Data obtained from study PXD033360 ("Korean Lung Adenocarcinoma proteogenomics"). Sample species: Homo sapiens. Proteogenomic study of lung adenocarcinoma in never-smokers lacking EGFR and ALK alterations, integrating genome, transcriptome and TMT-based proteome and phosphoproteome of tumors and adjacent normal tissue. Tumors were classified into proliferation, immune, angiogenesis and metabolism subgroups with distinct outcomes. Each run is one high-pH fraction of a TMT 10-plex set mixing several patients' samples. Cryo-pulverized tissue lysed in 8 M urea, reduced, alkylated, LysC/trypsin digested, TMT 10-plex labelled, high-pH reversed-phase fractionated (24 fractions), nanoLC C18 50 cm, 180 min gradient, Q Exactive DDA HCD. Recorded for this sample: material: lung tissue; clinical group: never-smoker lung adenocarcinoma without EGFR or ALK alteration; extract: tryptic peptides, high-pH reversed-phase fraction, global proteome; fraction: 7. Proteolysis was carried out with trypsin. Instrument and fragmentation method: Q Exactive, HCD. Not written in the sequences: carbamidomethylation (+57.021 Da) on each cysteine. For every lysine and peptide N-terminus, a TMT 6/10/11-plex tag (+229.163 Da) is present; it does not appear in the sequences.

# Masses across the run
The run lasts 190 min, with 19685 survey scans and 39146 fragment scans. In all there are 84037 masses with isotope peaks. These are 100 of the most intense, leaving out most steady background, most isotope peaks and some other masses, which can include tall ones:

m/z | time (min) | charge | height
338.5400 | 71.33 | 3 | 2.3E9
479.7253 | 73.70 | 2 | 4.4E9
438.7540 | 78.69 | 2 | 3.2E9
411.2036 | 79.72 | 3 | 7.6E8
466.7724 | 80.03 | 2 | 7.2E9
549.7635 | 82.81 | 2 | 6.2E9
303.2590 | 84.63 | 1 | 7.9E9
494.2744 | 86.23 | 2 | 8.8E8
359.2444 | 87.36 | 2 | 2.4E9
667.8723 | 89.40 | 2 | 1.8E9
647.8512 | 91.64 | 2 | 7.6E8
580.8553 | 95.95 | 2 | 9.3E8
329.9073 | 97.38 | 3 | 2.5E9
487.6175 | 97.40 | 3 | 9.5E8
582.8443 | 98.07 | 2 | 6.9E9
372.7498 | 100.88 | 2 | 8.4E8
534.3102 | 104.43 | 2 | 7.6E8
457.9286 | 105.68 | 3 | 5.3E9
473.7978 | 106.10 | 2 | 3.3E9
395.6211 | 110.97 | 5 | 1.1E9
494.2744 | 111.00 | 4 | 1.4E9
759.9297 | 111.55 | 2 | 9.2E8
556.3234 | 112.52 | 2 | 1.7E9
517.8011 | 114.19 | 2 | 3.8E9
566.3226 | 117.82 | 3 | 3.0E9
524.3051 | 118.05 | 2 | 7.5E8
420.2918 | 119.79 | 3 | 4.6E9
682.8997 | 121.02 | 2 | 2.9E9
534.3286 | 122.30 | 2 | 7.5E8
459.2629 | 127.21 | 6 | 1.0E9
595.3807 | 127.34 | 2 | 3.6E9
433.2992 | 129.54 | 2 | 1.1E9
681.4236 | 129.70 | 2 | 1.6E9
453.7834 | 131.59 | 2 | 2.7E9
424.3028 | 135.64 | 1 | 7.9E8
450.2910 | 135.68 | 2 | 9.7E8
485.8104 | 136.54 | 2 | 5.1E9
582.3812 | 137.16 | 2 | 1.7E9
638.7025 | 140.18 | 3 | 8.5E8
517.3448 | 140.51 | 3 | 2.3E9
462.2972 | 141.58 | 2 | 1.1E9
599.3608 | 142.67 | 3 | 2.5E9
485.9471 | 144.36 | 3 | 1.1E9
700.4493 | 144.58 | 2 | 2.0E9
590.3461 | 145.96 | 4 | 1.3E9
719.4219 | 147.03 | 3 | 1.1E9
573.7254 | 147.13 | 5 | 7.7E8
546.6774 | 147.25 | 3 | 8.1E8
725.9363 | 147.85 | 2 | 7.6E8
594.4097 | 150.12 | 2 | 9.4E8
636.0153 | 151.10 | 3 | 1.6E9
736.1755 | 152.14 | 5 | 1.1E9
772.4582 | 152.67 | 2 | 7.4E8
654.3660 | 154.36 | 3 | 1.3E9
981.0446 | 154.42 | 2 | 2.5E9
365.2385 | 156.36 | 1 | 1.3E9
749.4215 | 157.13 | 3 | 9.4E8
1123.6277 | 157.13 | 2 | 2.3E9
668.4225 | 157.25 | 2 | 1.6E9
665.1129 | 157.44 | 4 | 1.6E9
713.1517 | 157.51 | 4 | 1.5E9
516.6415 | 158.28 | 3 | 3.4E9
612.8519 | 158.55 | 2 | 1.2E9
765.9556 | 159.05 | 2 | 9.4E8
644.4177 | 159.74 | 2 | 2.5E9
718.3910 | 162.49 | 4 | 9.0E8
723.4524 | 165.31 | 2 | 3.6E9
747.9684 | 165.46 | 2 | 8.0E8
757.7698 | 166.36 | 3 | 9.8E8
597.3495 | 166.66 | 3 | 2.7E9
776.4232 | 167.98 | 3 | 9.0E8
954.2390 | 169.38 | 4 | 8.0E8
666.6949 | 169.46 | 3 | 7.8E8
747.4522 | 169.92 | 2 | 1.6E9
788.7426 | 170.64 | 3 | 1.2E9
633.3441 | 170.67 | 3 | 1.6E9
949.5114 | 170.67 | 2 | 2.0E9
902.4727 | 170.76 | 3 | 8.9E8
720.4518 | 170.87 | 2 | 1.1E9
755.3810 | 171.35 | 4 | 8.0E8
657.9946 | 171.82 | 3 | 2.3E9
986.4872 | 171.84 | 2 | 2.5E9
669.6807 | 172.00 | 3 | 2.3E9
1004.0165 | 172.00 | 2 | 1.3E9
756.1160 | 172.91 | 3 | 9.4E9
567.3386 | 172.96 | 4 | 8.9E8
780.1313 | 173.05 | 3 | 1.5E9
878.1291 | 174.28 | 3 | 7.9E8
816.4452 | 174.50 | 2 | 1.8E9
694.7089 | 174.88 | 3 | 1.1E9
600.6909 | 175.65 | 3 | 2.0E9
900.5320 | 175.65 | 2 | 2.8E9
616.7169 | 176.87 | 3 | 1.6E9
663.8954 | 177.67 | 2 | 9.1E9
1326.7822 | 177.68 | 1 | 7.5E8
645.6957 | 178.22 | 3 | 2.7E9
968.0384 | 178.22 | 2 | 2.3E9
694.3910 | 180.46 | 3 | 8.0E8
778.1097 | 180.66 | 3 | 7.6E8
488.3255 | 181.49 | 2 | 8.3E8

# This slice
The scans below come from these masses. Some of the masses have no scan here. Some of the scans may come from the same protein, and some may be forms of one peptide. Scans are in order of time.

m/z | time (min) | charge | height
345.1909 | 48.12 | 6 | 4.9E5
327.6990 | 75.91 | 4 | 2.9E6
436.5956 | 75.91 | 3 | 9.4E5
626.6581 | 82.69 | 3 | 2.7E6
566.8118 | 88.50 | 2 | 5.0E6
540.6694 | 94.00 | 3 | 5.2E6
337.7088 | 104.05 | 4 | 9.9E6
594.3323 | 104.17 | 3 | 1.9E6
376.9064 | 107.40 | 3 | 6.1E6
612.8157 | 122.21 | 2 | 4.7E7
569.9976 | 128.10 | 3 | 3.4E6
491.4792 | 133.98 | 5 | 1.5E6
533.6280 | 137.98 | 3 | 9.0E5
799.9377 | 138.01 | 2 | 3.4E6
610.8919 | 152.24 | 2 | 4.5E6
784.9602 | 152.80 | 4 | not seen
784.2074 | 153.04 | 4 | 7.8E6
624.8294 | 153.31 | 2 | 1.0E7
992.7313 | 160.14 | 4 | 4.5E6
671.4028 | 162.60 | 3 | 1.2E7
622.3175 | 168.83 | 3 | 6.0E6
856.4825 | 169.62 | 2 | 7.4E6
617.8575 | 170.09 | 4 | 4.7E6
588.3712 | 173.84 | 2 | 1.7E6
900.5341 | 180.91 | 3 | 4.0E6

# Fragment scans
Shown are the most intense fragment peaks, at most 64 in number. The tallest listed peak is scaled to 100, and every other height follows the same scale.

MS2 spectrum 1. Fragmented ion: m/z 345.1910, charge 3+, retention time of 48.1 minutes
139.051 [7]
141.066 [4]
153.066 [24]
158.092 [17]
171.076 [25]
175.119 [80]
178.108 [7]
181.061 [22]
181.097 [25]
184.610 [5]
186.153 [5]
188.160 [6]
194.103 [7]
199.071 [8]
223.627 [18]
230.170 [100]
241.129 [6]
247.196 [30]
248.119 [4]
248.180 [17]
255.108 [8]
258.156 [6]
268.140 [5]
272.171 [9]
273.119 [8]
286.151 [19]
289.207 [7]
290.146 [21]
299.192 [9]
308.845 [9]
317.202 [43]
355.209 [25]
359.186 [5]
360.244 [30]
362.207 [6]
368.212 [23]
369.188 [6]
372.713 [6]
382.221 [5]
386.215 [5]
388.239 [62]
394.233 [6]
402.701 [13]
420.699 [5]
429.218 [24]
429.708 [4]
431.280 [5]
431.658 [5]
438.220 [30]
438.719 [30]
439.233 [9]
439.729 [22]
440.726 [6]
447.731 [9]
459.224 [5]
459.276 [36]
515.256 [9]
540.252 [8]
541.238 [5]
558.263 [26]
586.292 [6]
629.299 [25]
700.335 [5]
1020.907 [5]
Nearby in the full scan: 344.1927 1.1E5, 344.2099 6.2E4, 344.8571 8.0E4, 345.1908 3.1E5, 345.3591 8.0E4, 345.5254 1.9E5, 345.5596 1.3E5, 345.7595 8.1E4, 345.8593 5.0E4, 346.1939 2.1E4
Putative peptide: SAAERDR [good, 90%]
Protein: RAS protein activator like-3 (RASAL3, Q86YV0)
Peak identities: 175.12 [y1] | 290.15 [y2] | 223.63 [y3++] | 359.19 [y6++] | 317.20 [b1] | 388.24 [b2] | 459.28 [b3] | 372.71 [b5++] | 158.09 [y1-NH3] | 273.12 [y2-NH3] | 429.22 [y3-NH3] | 558.26 [y4-NH3] | 629.30 [y5-NH3] | 700.34 [y6-NH3] | 289.21 [a1] | 360.24 [a2] | 431.28 [a3] | 258.16 [ER-CO internal] | 268.14 [ER-H2O internal] | 286.15 [ER internal] | 230.17 [tag ion]

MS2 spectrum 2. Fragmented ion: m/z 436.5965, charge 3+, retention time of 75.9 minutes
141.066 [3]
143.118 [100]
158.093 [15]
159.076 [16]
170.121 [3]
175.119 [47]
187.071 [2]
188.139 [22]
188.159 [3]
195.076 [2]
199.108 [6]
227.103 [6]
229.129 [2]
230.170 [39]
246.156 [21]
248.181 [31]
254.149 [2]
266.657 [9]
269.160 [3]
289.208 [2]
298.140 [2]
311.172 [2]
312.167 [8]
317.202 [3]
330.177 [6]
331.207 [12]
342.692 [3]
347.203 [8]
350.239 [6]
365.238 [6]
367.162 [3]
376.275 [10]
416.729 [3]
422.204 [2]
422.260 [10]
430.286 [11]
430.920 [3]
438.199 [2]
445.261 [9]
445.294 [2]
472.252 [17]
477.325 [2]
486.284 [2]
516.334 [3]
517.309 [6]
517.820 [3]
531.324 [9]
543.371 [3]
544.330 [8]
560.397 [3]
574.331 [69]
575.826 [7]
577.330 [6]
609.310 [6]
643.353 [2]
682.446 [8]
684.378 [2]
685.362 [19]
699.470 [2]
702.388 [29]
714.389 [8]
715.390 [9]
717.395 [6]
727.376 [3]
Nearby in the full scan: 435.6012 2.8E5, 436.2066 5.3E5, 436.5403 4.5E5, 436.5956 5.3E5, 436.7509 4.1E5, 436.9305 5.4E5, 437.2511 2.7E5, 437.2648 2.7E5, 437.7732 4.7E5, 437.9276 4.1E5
Putative peptide: SLLRHPEAR [firm, 99%]
Protein: 2-oxoglutarate dehydrogenase complex component E1 (OGDH, Q02218)
Peak identities: 175.12 [y1] | 246.16 [y2] | 472.25 [y4] | 609.31 [y5] | 317.20 [b1] | 430.29 [b2] | 543.37 [b3] | 699.47 [b4] | 350.24 [b4++] | 158.09 [y1-NH3] | 229.13 [y2-NH3] | 682.45 [b4-NH3] | 289.21 [a1] | 430.92 [precursor-NH3+++] | 298.14 [PEA internal] | 230.17 [tag ion]

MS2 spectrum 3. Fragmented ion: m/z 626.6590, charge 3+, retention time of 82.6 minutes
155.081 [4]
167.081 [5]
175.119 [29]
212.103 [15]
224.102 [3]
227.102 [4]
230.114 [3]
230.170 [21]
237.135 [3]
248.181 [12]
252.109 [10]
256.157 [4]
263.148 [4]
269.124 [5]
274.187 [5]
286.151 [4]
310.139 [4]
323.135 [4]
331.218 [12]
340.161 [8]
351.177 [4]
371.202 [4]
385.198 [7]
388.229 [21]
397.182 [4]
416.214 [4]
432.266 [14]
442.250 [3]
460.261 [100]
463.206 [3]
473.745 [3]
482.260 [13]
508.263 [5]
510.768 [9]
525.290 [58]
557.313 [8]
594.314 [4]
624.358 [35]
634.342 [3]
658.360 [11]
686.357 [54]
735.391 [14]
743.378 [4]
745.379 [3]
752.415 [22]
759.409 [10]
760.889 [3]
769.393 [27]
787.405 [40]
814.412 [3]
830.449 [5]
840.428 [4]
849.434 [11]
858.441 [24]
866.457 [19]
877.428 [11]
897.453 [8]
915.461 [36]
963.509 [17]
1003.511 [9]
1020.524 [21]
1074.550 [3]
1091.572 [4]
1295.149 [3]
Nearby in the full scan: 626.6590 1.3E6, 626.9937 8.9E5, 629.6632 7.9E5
Putative peptide: TEPETAGPNQVHNVR [firm, 99%]
Protein: RAS protein activator like-3 (RASAL3, Q86YV0)
Peak identities: 175.12 [y1] | 274.19 [y2] | 388.23 [y3] | 525.29 [y4] | 263.15 [y4++] | 624.36 [y5] | 752.42 [y6] | 866.46 [y7] | 963.51 [y8] | 482.26 [y8++] | 1020.52 [y9] | 510.77 [y9++] | 1091.57 [y10] | 331.22 [b1] | 460.26 [b2] | 557.31 [b3] | 686.36 [b4] | 787.41 [b5] | 858.44 [b6] | 915.46 [b7] | 371.20 [y3-NH3] | 508.26 [y4-NH3] | 735.39 [y6-NH3] | 849.43 [y7-NH3] | 473.75 [y8-NH3++] | 1003.51 [y9-NH3] | 1074.55 [y10-NH3] | 442.25 [b2-H2O] | 769.39 [b5-H2O] | 840.43 [b6-H2O] | 897.45 [b7-H2O] | 432.27 [a2] | 658.36 [a4] | 759.41 [a5] | 830.45 [a6] | 155.08 [GP internal] | 212.10 [PN internal] | 227.10 [EP internal] | 230.11 [TAG internal] | 237.14 [VH internal] | 252.11 [HN internal] | 269.12 [GPN internal] | 340.16 [PNQ internal] | 351.18 [VHN internal] | 397.18 [GPNQ internal] | 230.17 [tag ion]

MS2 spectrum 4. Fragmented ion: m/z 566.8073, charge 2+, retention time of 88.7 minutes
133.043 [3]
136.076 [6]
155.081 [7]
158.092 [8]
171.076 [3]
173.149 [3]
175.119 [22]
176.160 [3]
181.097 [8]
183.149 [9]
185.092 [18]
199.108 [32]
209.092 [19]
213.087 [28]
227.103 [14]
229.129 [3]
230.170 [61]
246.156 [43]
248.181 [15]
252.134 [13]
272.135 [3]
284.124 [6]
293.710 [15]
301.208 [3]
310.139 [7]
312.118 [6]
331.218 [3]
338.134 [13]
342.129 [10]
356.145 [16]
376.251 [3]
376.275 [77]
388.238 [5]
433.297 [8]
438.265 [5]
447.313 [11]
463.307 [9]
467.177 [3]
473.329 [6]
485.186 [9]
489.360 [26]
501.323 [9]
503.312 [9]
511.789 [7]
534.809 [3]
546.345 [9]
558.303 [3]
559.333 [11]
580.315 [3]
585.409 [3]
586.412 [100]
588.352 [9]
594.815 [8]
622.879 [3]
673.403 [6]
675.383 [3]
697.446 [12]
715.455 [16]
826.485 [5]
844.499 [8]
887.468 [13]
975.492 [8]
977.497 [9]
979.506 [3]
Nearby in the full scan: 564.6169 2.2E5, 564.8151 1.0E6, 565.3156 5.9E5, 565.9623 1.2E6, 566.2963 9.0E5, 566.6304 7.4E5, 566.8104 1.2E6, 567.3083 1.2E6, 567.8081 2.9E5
Putative peptide: TGLSSPDAR [fair, 80%]
Protein: Nuclear factor of activated T-cells, cytoplasmic 2 (NFATC2, Q13469), if the peptide is right
Peak identities: 175.12 [y1] | 246.16 [y2] | 331.22 [b1] | 388.24 [b2] | 501.32 [b3] | 588.35 [b4] | 675.38 [b5] | 887.47 [b7] | 158.09 [y1-NH3] | 229.13 [y2-NH3] | 473.33 [a3] | 558.30 [precursor-NH3++] | 230.17 [tag ion]

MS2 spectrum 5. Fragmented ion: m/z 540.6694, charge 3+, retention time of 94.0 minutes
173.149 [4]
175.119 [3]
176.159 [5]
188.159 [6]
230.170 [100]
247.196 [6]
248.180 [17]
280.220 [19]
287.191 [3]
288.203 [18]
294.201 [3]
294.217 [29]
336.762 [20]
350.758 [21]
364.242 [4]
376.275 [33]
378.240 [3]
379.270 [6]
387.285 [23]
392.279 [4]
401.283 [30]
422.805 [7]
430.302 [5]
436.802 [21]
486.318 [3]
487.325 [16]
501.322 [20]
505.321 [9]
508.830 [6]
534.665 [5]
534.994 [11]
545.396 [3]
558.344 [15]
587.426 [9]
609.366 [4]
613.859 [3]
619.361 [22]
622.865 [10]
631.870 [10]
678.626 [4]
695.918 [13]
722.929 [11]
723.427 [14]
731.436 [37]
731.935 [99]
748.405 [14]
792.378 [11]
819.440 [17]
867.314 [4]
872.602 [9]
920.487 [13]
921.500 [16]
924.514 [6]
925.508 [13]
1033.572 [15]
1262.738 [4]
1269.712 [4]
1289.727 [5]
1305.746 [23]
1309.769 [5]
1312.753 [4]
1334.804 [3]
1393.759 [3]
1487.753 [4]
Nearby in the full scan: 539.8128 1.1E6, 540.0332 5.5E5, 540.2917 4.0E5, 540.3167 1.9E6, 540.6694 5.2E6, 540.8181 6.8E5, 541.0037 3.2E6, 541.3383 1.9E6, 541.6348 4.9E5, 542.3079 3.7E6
Putative peptide: KLTAENEK [firm, 99%]
Protein: Serine/threonine-protein kinase MRCK beta (CDC42BPB, Q9Y5S2)
Peak identities: 376.28 [y1] | 505.32 [y2] | 619.36 [y3] | 748.41 [y4] | 819.44 [y5] | 920.49 [y6] | 1033.57 [y7] | 587.43 [b1] | 294.22 [b1++] | 350.76 [b2++] | 401.28 [b3++] | 872.60 [b4] | 436.80 [b4++] | 501.32 [b5++] | 558.34 [b6++] | 622.87 [b7++] | 392.28 [b3-H2O++] | 613.86 [b7-H2O++] | 534.67 [precursor-H2O+++] | 534.99 [precursor-NH3+++] | 230.17 [tag ion]

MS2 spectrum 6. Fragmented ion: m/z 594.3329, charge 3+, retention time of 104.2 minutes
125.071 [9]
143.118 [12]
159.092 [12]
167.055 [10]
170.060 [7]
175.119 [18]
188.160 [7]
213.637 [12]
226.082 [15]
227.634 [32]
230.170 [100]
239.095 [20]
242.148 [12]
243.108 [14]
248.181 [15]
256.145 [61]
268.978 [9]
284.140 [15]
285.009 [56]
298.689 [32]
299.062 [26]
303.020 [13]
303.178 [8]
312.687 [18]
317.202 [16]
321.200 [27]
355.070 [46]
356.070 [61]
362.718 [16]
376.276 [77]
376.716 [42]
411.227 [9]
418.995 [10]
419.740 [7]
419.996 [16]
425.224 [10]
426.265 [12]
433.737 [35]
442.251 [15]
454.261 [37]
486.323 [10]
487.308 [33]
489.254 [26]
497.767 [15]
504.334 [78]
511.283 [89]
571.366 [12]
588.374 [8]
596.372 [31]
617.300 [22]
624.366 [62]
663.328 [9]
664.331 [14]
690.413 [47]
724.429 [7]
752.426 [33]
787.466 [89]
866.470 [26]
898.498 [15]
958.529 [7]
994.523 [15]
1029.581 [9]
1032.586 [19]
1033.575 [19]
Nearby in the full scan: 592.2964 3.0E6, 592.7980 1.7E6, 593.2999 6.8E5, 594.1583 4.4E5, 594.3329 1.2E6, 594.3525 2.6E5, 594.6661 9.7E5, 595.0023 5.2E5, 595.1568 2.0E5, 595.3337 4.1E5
Putative peptide: SHGLQNQPWQK [firm, 99%]
Protein: Transcriptional repressor NF-X1 (NFX1, Q12986)
Peak identities: 376.28 [y1] | 504.33 [y2] | 690.41 [y3] | 787.47 [y4] | 317.20 [b1] | 454.26 [b2] | 227.63 [b2++] | 511.28 [b3] | 256.15 [b3++] | 624.37 [b4] | 312.69 [b4++] | 752.43 [b5] | 376.72 [b5++] | 866.47 [b6] | 433.74 [b6++] | 994.52 [b7] | 497.77 [b7++] | 486.32 [y2-H2O] | 487.31 [y2-NH3] | 898.50 [y5-NH3] | 425.22 [b6-NH3++] | 489.25 [b7-NH3++] | 426.27 [a2] | 596.37 [a4] | 724.43 [a5] | 242.15 [LQ internal] | 243.11 [QN internal] | 284.14 [PW internal] | 159.09 [imm W] | 230.17 [tag ion]

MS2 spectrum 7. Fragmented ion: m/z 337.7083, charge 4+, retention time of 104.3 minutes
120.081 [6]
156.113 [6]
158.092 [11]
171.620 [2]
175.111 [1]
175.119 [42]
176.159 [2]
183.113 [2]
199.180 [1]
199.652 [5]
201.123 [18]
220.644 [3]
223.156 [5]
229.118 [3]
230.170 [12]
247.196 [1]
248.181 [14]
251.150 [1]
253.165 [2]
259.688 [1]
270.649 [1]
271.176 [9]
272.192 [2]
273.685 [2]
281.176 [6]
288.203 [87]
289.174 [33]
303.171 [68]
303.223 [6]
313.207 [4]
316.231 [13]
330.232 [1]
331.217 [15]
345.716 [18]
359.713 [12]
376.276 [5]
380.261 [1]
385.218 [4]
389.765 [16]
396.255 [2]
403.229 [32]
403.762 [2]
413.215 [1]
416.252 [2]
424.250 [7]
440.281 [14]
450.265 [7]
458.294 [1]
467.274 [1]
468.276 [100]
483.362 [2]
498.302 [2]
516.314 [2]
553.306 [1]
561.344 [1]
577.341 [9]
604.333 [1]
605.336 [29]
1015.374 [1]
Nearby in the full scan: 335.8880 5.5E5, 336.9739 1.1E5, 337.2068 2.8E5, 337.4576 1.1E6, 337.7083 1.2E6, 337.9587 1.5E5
Putative peptide: THHILIDLR with an M+1 precursor [firm, 99%]
Protein: Tumor-associated calcium signal transducer 2 (TACSTD2, P09758)
Peak identities: 175.12 [y1] | 288.20 [y2] | 403.23 [y3] | 516.31 [y4] | 331.22 [b1] | 468.28 [b2] | 605.34 [b3] | 303.17 [b3++] | 359.71 [b4++] | 416.25 [b5++] | 158.09 [y1-NH3] | 271.18 [y2-NH3] | 385.22 [y3-H2O] | 498.30 [y4-H2O] | 450.27 [b2-H2O] | 303.22 [a1] | 577.34 [a3] | 201.12 [ID-CO internal] | 223.16 [HI-CO internal] | 229.12 [ID internal] | 251.15 [HI internal] | 230.17 [tag ion]

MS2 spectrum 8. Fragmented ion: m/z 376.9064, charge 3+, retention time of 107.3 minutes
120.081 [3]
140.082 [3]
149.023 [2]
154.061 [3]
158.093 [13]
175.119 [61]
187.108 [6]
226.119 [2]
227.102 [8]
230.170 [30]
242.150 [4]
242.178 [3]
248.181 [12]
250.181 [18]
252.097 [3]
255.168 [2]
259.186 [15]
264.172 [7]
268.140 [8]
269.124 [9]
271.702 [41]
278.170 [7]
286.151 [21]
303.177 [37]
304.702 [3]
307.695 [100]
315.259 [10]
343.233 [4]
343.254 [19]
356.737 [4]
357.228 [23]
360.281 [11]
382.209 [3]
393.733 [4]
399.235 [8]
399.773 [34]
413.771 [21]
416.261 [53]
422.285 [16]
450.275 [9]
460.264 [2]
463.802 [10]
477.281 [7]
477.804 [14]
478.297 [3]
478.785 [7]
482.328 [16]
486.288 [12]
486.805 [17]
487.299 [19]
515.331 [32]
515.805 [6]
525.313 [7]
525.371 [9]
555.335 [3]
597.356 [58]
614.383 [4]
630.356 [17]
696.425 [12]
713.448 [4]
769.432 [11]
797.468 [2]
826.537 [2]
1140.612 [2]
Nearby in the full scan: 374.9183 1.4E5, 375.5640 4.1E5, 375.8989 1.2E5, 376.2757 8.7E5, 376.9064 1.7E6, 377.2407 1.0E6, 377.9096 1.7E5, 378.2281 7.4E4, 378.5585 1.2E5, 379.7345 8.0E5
Putative peptide: LRDVLQR [firm, 99%]
Protein: Zinc finger CCCH-type antiviral protein 1-like (ZC3HAV1L, Q96H79)
Peak identities: 175.12 [y1] | 303.18 [y2] | 416.26 [y3] | 515.33 [y4] | 630.36 [y5] | 393.73 [y6++] | 343.25 [b1] | 250.18 [b2++] | 614.38 [b3] | 307.70 [b3++] | 713.45 [b4] | 357.23 [b4++] | 826.54 [b5] | 413.77 [b5++] | 477.80 [b6++] | 158.09 [y1-NH3] | 286.15 [y2-NH3] | 399.24 [y3-NH3] | 769.43 [y6-NH3] | 482.33 [b2-NH3] | 597.36 [b3-NH3] | 696.43 [b4-NH3] | 315.26 [a1] | 242.15 [LQ internal] | 230.17 [tag ion]

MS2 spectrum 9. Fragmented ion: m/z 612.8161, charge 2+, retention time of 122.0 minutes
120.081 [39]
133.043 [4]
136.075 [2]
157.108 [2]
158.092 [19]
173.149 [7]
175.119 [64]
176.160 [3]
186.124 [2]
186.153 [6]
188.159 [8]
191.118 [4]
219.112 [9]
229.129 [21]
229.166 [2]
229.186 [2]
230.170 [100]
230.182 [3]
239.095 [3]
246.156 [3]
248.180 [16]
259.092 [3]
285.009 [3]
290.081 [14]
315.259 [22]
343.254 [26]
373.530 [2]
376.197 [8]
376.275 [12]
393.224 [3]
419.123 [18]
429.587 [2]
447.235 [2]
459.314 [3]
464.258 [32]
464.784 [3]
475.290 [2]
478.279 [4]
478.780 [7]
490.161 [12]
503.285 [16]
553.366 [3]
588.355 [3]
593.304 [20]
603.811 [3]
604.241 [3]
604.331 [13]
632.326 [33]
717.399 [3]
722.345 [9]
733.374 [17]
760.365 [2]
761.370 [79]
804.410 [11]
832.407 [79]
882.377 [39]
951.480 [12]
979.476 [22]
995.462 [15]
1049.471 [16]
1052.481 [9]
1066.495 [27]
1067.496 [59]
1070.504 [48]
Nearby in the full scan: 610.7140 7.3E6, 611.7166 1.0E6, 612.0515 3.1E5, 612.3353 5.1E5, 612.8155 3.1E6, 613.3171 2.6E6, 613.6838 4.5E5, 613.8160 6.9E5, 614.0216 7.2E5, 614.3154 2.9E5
Putative peptide: ICEEAFAR [firm, 99%]
Protein: 2-oxoglutarate dehydrogenase complex component E1 (OGDH, Q02218)
Peak identities: 175.12 [y1] | 246.16 [y2] | 393.22 [y3] | 464.26 [y4] | 593.30 [y5] | 722.35 [y6] | 882.38 [y7] | 343.25 [b1] | 503.29 [b2] | 632.33 [b3] | 761.37 [b4] | 832.41 [b5] | 979.48 [b6] | 157.11 [y1-H2O] | 158.09 [y1-NH3] | 229.13 [y2-NH3] | 376.20 [y3-NH3] | 447.24 [y4-NH3] | 315.26 [a1] | 475.29 [a2] | 604.33 [a3] | 733.37 [a4] | 804.41 [a5] | 951.48 [a6] | 603.81 [precursor-H2O++] | 191.12 [AF-CO internal] | 219.11 [AF internal] | 259.09 [EE internal] | 290.08 [CE internal] | 419.12 [CEE internal] | 490.16 [CEEA internal] | 120.08 [imm F] | 133.04 [imm C(cam)] | 230.17 [tag ion]

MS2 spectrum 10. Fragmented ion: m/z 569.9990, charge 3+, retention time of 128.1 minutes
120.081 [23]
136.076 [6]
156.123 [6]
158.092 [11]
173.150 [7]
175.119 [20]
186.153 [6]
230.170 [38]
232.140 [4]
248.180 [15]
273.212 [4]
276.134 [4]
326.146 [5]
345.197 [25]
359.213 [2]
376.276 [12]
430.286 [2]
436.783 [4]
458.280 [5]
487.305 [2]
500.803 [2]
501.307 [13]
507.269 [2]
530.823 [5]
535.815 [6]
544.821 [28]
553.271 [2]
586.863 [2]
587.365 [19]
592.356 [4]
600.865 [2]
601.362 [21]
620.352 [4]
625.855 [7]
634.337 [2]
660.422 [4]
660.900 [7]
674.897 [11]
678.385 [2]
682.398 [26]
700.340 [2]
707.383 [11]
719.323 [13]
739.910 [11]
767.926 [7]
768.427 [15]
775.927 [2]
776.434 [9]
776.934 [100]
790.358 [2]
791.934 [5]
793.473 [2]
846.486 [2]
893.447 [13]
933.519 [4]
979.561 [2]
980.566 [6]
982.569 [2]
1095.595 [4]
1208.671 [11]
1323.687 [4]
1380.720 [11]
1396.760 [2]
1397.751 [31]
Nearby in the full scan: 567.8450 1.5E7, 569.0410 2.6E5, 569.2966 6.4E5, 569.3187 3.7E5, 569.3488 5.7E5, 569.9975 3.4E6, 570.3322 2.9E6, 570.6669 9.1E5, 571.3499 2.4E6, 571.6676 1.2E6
Putative peptide: DIKGESLFQGR [firm, 99%]
Protein: Tumor-associated calcium signal transducer 2 (TACSTD2, P09758)
Peak identities: 175.12 [y1] | 232.14 [y2] | 507.27 [y4] | 620.35 [y5] | 707.38 [y6] | 893.45 [y8] | 625.86 [y9++] | 682.40 [y10++] | 345.20 [b1] | 458.28 [b2] | 436.78 [b4++] | 501.31 [b5++] | 544.82 [b6++] | 601.36 [b7++] | 674.90 [b8++] | 158.09 [y1-NH3] | 535.82 [b6-H2O++] | 592.36 [b7-H2O++] | 430.29 [a2] | 120.08 [imm F] | 230.17 [tag ion]

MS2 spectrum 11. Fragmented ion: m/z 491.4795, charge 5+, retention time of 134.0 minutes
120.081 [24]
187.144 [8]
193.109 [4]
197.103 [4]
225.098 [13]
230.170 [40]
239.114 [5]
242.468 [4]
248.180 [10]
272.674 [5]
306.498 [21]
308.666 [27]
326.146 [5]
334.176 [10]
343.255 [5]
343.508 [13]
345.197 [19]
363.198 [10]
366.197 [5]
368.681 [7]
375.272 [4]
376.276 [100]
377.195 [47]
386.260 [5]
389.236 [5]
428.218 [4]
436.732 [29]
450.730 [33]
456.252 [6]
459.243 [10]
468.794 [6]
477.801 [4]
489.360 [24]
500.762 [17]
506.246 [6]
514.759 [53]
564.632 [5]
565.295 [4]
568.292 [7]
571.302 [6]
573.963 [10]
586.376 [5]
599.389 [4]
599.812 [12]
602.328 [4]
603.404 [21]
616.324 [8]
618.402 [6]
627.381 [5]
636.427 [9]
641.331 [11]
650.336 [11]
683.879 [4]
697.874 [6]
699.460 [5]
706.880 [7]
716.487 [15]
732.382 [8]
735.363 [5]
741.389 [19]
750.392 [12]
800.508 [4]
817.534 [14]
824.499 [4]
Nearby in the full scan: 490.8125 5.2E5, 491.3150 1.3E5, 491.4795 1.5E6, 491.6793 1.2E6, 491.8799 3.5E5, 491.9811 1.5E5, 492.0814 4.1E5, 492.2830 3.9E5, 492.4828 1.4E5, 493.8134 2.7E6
Putative peptide: DRDHFQLGTLSHTLNIK [firm, 99%]
Protein: AP-3 complex subunit beta-1 (AP3B1, O00203)
Peak identities: 376.28 [y1] | 489.36 [y2] | 603.40 [y3] | 716.49 [y4] | 817.53 [y5] | 477.80 [y6++] | 345.20 [b1] | 616.32 [b3] | 308.67 [b3++] | 377.20 [b4++] | 450.73 [b5++] | 514.76 [b6++] | 343.51 [b6+++] | 571.30 [b7++] | 599.81 [b8++] | 650.34 [b9++] | 706.88 [b10++] | 750.39 [b11++] | 586.38 [y3-NH3] | 699.46 [y4-NH3] | 800.51 [y5-NH3] | 468.79 [y6-H2O++] | 368.68 [b4-NH3++] | 506.25 [b6-NH3++] | 641.33 [b9-H2O++] | 697.87 [b10-H2O++] | 741.39 [b11-H2O++] | 197.10 [SH-CO internal] | 225.10 [SH internal] | 239.11 [HT internal] | 326.15 [SHT internal] | 120.08 [imm F] | 230.17 [tag ion]

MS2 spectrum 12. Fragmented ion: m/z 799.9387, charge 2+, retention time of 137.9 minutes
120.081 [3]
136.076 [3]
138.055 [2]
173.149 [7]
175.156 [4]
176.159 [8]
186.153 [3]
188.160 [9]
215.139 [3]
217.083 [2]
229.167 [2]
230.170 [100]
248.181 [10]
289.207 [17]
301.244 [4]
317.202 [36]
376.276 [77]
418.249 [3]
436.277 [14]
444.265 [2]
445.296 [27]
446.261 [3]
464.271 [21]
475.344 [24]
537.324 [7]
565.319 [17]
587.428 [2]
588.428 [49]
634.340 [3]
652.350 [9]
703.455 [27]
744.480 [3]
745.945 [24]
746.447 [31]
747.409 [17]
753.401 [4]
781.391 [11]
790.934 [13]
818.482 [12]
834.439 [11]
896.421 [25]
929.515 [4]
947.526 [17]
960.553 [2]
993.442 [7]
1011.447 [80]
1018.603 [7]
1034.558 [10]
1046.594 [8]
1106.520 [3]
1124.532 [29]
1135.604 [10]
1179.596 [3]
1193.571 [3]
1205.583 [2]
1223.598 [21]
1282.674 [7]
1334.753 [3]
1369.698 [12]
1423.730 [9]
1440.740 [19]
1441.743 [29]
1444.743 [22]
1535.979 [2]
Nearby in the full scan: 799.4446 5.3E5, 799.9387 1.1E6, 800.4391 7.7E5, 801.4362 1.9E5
Putative peptide: SFTSEDDLVK [firm, 99%]
Protein: AP-3 complex subunit beta-1 (AP3B1, O00203)
Peak identities: 376.28 [y1] | 475.34 [y2] | 588.43 [y3] | 703.46 [y4] | 818.48 [y5] | 947.53 [y6] | 1034.56 [y7] | 1135.60 [y8] | 1282.67 [y9] | 317.20 [b1] | 464.27 [b2] | 565.32 [b3] | 652.35 [b4] | 781.39 [b5] | 896.42 [b6] | 1011.45 [b7] | 1124.53 [b8] | 1223.60 [b9] | 929.52 [y6-H2O] | 446.26 [b2-H2O] | 634.34 [b4-H2O] | 993.44 [b7-H2O] | 1106.52 [b8-H2O] | 1205.58 [b9-H2O] | 289.21 [a1] | 436.28 [a2] | 537.32 [a3] | 753.40 [a5] | 790.93 [precursor-H2O++] | 217.08 [SE internal] | 120.08 [imm F] | 230.17 [tag ion]

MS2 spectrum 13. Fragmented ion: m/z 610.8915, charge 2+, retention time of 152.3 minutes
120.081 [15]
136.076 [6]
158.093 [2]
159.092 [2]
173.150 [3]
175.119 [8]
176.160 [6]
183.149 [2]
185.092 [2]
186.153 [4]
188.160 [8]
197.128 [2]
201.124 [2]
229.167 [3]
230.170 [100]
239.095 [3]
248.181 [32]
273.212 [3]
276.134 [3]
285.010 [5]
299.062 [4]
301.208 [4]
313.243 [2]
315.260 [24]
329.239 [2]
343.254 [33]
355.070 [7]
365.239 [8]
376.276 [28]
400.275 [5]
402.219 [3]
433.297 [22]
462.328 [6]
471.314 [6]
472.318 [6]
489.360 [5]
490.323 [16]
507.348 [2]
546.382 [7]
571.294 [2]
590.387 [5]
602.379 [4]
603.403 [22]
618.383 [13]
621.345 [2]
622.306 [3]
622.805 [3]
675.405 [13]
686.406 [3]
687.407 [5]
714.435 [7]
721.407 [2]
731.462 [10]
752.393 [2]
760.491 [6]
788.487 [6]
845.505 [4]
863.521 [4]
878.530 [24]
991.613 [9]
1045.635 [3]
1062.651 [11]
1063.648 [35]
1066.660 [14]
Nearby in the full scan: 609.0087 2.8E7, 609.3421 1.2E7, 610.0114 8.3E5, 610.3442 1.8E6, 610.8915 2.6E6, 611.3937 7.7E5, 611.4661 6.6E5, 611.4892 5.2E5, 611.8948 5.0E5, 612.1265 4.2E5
Putative peptide: LFQGLGK [firm, 99%]
Protein: Insulin-like growth factor-binding protein complex acid labile subunit (IGFALS, P35858)
Peak identities: 376.28 [y1] | 433.30 [y2] | 546.38 [y3] | 603.40 [y4] | 731.46 [y5] | 878.53 [y6] | 343.25 [b1] | 490.32 [b2] | 618.38 [b3] | 675.41 [b4] | 788.49 [b5] | 845.51 [b6] | 714.44 [y5-NH3] | 315.26 [a1] | 462.33 [a2] | 590.39 [a3] | 760.49 [a5] | 602.38 [precursor-NH3++] | 276.13 [FQ internal] | 120.08 [imm F] | 230.17 [tag ion]

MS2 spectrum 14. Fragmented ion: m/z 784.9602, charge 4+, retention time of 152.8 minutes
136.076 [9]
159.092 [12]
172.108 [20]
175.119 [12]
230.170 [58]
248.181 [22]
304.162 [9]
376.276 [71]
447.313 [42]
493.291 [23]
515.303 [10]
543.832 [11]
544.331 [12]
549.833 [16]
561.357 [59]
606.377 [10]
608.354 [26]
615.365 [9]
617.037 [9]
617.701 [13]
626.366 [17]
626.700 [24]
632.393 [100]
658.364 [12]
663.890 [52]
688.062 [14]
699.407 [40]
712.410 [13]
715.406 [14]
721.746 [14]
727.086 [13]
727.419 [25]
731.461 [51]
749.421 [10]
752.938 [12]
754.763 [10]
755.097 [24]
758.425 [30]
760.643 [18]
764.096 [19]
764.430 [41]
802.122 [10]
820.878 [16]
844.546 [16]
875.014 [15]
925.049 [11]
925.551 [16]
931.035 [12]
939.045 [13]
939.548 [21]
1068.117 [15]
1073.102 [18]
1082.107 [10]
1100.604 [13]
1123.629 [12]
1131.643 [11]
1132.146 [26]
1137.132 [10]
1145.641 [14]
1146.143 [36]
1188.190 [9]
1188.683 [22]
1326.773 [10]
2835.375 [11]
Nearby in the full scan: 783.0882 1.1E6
Putative peptide: GLDRIEERLPILNQPSTQIVANAK with an M+3 precursor [good, 90%]
Protein: Perilipin-2 (PLIN2, Q99541)
Peak identities: 376.28 [y1] | 447.31 [y2] | 561.36 [y3] | 632.39 [y4] | 731.46 [y5] | 844.55 [y6] | 515.30 [b3] | 875.01 [b13++] | 939.05 [b14++] | 626.37 [b14+++] | 1145.64 [b18++] | 764.10 [b18+++] | 544.33 [y3-NH3] | 615.37 [y4-NH3] | 752.94 [b11-NH3++] | 1073.10 [b17-NH3++] | 1137.13 [b18-NH3++] | 230.17 [tag ion] | 626.70 [b14+++ 13C] | 764.43 [b18+++ 13C] | 939.55 [b14++ 13C] | 1146.14 [b18++ 13C]

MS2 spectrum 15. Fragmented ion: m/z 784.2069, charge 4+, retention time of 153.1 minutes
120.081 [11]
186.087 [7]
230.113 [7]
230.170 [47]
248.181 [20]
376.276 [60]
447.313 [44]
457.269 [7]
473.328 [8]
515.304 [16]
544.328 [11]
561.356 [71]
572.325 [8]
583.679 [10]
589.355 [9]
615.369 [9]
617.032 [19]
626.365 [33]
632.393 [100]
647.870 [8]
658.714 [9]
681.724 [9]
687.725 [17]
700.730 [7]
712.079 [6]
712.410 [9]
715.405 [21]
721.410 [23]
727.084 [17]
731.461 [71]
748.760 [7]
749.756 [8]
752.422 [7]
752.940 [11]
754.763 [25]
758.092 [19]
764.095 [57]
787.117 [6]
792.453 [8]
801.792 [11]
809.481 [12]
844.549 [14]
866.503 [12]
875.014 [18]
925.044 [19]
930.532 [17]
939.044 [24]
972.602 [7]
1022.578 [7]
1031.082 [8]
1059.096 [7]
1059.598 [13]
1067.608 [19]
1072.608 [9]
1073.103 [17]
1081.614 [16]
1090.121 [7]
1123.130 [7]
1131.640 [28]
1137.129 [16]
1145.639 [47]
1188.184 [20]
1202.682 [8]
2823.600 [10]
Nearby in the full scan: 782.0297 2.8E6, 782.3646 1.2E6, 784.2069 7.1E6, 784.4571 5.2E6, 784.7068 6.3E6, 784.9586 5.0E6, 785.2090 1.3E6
Putative peptide: GLDRIEERLPILNQPSTQIVANAK [firm, 99%]
Protein: Perilipin-2 (PLIN2, Q99541)
Peak identities: 376.28 [y1] | 447.31 [y2] | 561.36 [y3] | 632.39 [y4] | 731.46 [y5] | 844.55 [y6] | 972.60 [y7] | 515.30 [b3] | 457.27 [b6++] | 875.01 [b13++] | 583.68 [b13+++] | 939.04 [b14++] | 626.37 [b14+++] | 658.71 [b15+++] | 1031.08 [b16++] | 687.73 [b16+++] | 1081.61 [b17++] | 721.41 [b17+++] | 1145.64 [b18++] | 764.10 [b18+++] | 801.79 [b19+++] | 544.33 [y3-NH3] | 615.37 [y4-NH3] | 647.87 [b9-NH3++] | 752.94 [b11-NH3++] | 809.48 [b12-NH3++] | 866.50 [b13-NH3++] | 930.53 [b14-NH3++] | 1022.58 [b16-NH3++] | 1072.61 [b17-H2O++] | 1073.10 [b17-NH3++] | 1137.13 [b18-NH3++] | 186.09 [AN internal] | 230.11 [TQ internal] | 230.17 [tag ion]

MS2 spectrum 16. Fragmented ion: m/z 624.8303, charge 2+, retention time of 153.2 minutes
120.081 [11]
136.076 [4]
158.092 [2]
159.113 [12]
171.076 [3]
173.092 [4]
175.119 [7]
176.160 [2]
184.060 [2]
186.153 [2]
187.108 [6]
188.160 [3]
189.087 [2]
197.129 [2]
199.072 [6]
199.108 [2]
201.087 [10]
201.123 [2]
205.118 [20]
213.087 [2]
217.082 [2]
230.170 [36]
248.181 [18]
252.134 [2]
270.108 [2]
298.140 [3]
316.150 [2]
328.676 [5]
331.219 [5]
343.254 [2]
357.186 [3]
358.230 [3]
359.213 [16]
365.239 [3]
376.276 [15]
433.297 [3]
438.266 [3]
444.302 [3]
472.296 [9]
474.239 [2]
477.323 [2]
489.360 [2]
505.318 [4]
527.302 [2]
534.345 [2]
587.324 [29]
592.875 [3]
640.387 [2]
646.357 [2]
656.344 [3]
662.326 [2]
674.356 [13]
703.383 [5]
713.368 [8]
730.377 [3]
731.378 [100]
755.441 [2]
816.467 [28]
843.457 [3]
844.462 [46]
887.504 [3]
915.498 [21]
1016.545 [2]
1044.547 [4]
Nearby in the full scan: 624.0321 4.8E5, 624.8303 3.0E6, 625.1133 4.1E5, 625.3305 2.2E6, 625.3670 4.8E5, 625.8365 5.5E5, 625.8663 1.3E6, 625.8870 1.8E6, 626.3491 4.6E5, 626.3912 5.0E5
Putative peptide: ELDSGLAESV [firm, 99%]
Protein: IST1 homolog (IST1, P53990)
Peak identities: 205.12 [y2] | 359.21 [b1] | 472.30 [b2] | 587.32 [b3] | 674.36 [b4] | 731.38 [b5] | 844.46 [b6] | 915.50 [b7] | 1044.55 [b8] | 187.11 [y2-H2O] | 316.15 [y3-H2O] | 656.34 [b4-H2O] | 713.37 [b5-H2O] | 331.22 [a1] | 444.30 [a2] | 646.36 [a4] | 703.38 [a5] | 816.47 [a6] | 887.50 [a7] | 1016.55 [a8] | 173.09 [AE-CO internal] | 189.09 [ES-CO internal] | 199.07 [ES-H2O internal] | 201.09 [AE internal] | 217.08 [ES internal] | 230.17 [tag ion]

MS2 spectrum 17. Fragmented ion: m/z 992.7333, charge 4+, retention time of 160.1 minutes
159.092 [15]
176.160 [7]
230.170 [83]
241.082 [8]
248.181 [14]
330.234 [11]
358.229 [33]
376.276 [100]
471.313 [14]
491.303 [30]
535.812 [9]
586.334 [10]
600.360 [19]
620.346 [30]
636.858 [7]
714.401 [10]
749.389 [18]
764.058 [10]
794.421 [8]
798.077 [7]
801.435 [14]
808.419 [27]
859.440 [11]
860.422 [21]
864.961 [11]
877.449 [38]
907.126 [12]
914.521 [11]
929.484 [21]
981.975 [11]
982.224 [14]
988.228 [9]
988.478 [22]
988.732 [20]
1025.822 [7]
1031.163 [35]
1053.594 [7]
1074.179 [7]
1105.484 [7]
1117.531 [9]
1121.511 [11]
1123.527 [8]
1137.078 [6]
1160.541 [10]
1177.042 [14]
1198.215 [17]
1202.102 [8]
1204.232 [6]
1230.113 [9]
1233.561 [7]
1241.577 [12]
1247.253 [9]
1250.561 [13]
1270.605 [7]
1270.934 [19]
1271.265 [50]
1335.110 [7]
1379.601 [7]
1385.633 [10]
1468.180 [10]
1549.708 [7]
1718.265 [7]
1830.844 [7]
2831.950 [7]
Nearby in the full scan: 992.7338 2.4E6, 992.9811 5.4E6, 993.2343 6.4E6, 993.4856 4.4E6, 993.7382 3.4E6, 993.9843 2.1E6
Putative peptide: QLENSLRETWELEEFREGIEEEDQEEDK [firm, 99%]
Protein: Ribosomal biogenesis protein LAS1L (LAS1L, Q9Y4W2)
Peak identities: 376.28 [y1] | 491.30 [y2] | 620.35 [y3] | 749.39 [y4] | 877.45 [y5] | 1121.51 [y7] | 1250.56 [y8] | 1379.60 [y9] | 1549.71 [y11] | 1177.04 [y17++] | 1241.58 [y18++] | 1123.53 [y25+++] | 1204.23 [y27+++] | 358.23 [b1] | 471.31 [b2] | 600.36 [b3] | 714.40 [b4] | 801.44 [b5] | 914.52 [b6] | 535.81 [b7++] | 808.42 [b11++] | 864.96 [b12++] | 929.48 [b13++] | 764.06 [b16+++] | 1031.16 [b23+++] | 1198.22 [b27+++] | 859.44 [y5-H2O] | 860.42 [y5-NH3] | 1053.59 [b7-NH3] | 1137.08 [b16-NH3++] | 1230.11 [b18-NH3++] | 330.23 [a1] | 988.23 [precursor-H2O++++] | 988.48 [precursor-NH3++++] | 159.09 [imm W] | 230.17 [tag ion] | 988.73 [precursor-NH3++++ 13C]

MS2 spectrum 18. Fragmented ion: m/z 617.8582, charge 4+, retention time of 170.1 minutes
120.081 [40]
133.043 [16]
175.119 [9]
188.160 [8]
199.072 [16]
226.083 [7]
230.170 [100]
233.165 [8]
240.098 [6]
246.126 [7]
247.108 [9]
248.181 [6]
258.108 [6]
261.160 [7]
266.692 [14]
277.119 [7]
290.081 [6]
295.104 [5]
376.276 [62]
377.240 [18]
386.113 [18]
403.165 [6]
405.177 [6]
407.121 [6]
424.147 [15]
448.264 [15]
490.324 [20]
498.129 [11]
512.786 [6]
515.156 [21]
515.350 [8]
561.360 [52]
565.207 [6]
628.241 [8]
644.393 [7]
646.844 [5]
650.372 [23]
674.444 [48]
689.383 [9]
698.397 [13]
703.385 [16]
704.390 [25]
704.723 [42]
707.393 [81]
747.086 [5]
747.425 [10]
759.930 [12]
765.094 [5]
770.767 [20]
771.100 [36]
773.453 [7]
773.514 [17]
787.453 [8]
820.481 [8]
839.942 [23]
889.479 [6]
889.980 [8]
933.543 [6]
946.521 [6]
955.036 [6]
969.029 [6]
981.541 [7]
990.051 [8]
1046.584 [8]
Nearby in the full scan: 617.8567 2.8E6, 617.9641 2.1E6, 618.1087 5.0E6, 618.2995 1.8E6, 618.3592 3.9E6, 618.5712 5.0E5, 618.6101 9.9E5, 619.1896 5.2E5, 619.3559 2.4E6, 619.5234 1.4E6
Putative peptide: FLALVCILREESFERK [firm, 99%]
Protein: Ras-related GTP-binding protein C (RRAGC, Q9HB90)
Peak identities: 376.28 [y1] | 266.69 [y2++] | 448.26 [y5++] | 512.79 [y6++] | 990.05 [y14++] | 377.24 [b1] | 490.32 [b2] | 561.36 [b3] | 674.44 [b4] | 773.51 [b5] | 933.54 [b6] | 787.45 [b11++] | 969.03 [b14++] | 515.35 [y2-NH3] | 644.39 [y3-NH3] | 646.84 [y8-NH3++] | 703.39 [y9-NH3++] | 759.93 [y10-NH3++] | 839.94 [y11-NH3++] | 889.48 [y12-NH3++] | 981.54 [y14-NH3++] | 277.12 [FE internal] | 120.08 [imm F] | 133.04 [imm C(cam)] | 230.17 [tag ion] | 889.98 [y12-NH3++ 13C]

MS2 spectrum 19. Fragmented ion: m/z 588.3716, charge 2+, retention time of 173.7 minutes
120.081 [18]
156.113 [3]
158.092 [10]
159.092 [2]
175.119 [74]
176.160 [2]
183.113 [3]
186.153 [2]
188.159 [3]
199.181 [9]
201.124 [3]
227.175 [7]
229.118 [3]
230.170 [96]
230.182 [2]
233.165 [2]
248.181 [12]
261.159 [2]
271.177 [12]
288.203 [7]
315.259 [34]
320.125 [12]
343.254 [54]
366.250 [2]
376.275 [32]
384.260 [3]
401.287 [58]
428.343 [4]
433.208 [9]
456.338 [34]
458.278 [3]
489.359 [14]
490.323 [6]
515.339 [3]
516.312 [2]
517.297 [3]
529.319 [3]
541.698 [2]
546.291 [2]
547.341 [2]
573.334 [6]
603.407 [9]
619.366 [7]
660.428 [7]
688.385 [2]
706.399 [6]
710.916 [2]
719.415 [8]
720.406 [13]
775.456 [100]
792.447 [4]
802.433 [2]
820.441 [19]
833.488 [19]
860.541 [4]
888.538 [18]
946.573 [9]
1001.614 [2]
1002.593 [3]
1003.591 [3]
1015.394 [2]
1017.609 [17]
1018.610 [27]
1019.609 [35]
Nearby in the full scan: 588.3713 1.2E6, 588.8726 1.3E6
Putative peptide: LLFGDLLR [firm, 99%]
Protein: Cytoplasmic dynein 2 heavy chain 1 (DYNC2H1, Q8NCM8)
Peak identities: 175.12 [y1] | 288.20 [y2] | 401.29 [y3] | 516.31 [y4] | 573.33 [y5] | 720.41 [y6] | 833.49 [y7] | 343.25 [b1] | 456.34 [b2] | 603.41 [b3] | 660.43 [b4] | 775.46 [b5] | 888.54 [b6] | 1001.61 [b7] | 158.09 [y1-NH3] | 271.18 [y2-NH3] | 384.26 [y3-NH3] | 315.26 [a1] | 428.34 [a2] | 860.54 [a6] | 199.18 [LL-CO internal] | 201.12 [DL-CO internal] | 227.18 [LL internal] | 229.12 [DL internal] | 233.17 [LF-CO internal] | 261.16 [LF internal] | 320.13 [FGD internal] | 433.21 [LFGD internal] | 120.08 [imm F] | 230.17 [tag ion]

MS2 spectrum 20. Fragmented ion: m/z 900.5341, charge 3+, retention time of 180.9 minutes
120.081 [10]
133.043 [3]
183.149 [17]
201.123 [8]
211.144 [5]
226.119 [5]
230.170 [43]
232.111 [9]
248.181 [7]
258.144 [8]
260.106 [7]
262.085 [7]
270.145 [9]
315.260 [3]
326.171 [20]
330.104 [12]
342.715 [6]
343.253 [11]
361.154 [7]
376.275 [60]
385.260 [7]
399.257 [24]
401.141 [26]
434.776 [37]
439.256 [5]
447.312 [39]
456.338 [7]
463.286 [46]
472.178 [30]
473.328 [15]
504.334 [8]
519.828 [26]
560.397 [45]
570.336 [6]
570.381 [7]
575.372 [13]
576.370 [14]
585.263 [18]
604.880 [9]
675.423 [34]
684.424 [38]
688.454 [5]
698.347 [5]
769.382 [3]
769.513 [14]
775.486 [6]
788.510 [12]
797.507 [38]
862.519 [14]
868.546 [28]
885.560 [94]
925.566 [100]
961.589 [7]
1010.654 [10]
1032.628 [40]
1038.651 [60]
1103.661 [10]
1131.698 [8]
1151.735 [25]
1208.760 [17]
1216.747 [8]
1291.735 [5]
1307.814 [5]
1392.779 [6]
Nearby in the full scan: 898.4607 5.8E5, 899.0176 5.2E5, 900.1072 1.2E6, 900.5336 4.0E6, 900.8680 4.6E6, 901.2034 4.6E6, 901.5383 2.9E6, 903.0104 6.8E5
Putative peptide: LINGGIAGLIGVTCVFPIDLAK [firm, 99%]
Protein: Mitochondrial glutamate carrier 1 (SLC25A22, Q9H936)
Peak identities: 376.28 [y1] | 447.31 [y2] | 560.40 [y3] | 675.42 [y4] | 788.51 [y5] | 885.56 [y6] | 1032.63 [y7] | 1131.70 [y8] | 1291.74 [y9] | 1392.78 [y10] | 343.25 [b1] | 456.34 [b2] | 570.38 [b3] | 684.42 [b5] | 797.51 [b6] | 868.55 [b7] | 925.57 [b8] | 1038.65 [b9] | 1151.74 [b10] | 1208.76 [b11] | 1307.81 [b12] | 315.26 [a1] | 769.51 [a6] | 1010.65 [a9] | 183.15 [PI-CO internal] | 201.12 [VT internal] | 211.14 [PI internal] | 232.11 [CV-CO internal] | 258.14 [GVT internal] | 260.11 [CV internal] | 262.09 [TC internal] | 326.17 [PID internal] | 361.15 [VTC internal] | 439.26 [PIDL internal] | 120.08 [imm F] | 133.04 [imm C(cam)] | 230.17 [tag ion]

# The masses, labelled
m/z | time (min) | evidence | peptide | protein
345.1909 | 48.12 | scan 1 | SAAERDR | RASAL3
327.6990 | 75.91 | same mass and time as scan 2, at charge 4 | SLLRHPEAR | OGDH
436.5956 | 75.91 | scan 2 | SLLRHPEAR | OGDH
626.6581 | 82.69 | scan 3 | TEPETAGPNQVHNVR | RASAL3
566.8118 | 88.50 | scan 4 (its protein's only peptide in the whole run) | TGLSSPDAR (uncertain) | NFATC2, if the peptide is right (rests on one peptide)
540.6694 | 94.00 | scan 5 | KLTAENEK | CDC42BPB
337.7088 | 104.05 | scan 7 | THHILIDLR with an M+1 precursor | TACSTD2
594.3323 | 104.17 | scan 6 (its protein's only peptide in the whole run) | SHGLQNQPWQK | NFX1 (rests on one peptide)
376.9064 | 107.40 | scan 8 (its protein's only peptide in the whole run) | LRDVLQR | ZC3HAV1L (rests on one peptide)
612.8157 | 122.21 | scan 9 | ICEEAFAR | OGDH
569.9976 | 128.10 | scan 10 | DIKGESLFQGR | TACSTD2
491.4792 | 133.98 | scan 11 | DRDHFQLGTLSHTLNIK | AP3B1
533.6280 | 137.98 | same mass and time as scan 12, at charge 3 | SFTSEDDLVK | AP3B1
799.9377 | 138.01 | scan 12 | SFTSEDDLVK | AP3B1
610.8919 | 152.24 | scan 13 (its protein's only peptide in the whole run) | LFQGLGK | IGFALS (rests on one peptide)
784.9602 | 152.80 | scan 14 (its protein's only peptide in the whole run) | GLDRIEERLPILNQPSTQIVANAK with an M+3 precursor | PLIN2 (rests on one peptide)
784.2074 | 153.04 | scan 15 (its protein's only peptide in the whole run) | GLDRIEERLPILNQPSTQIVANAK | PLIN2 (rests on one peptide)
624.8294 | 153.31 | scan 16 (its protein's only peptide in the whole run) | ELDSGLAESV | IST1 (rests on one peptide)
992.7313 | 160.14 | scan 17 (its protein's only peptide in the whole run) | QLENSLRETWELEEFREGIEEEDQEEDK | LAS1L (rests on one peptide)
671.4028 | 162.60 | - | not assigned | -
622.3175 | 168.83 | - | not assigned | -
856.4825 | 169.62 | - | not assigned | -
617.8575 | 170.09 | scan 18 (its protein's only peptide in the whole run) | FLALVCILREESFERK | RRAGC (rests on one peptide)
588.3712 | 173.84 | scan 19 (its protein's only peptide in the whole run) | LLFGDLLR | DYNC2H1 (rests on one peptide)
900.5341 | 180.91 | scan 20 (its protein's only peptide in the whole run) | LINGGIAGLIGVTCVFPIDLAK | SLC25A22 (rests on one peptide)

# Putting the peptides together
- Scans 1 and 3: 2 peptides of RAS protein activator like-3 (RASAL3, Q86YV0). These scans cover residues 188-202 and 277-283 of its 1011 residues.
- Scans 2 and 9: 2 peptides of 2-oxoglutarate dehydrogenase complex component E1 (OGDH, Q02218). These scans cover residues 565-572 and 861-869 of its 1023 residues.
- Scans 7 and 10: 2 peptides of Tumor-associated calcium signal transducer 2 (TACSTD2, P09758). These scans cover residues 151-159 and 229-239 of its 323 residues.
- Scans 11 and 12: 2 peptides of AP-3 complex subunit beta-1 (AP3B1, O00203). These scans cover residues 524-533 and 613-629 of its 1094 residues.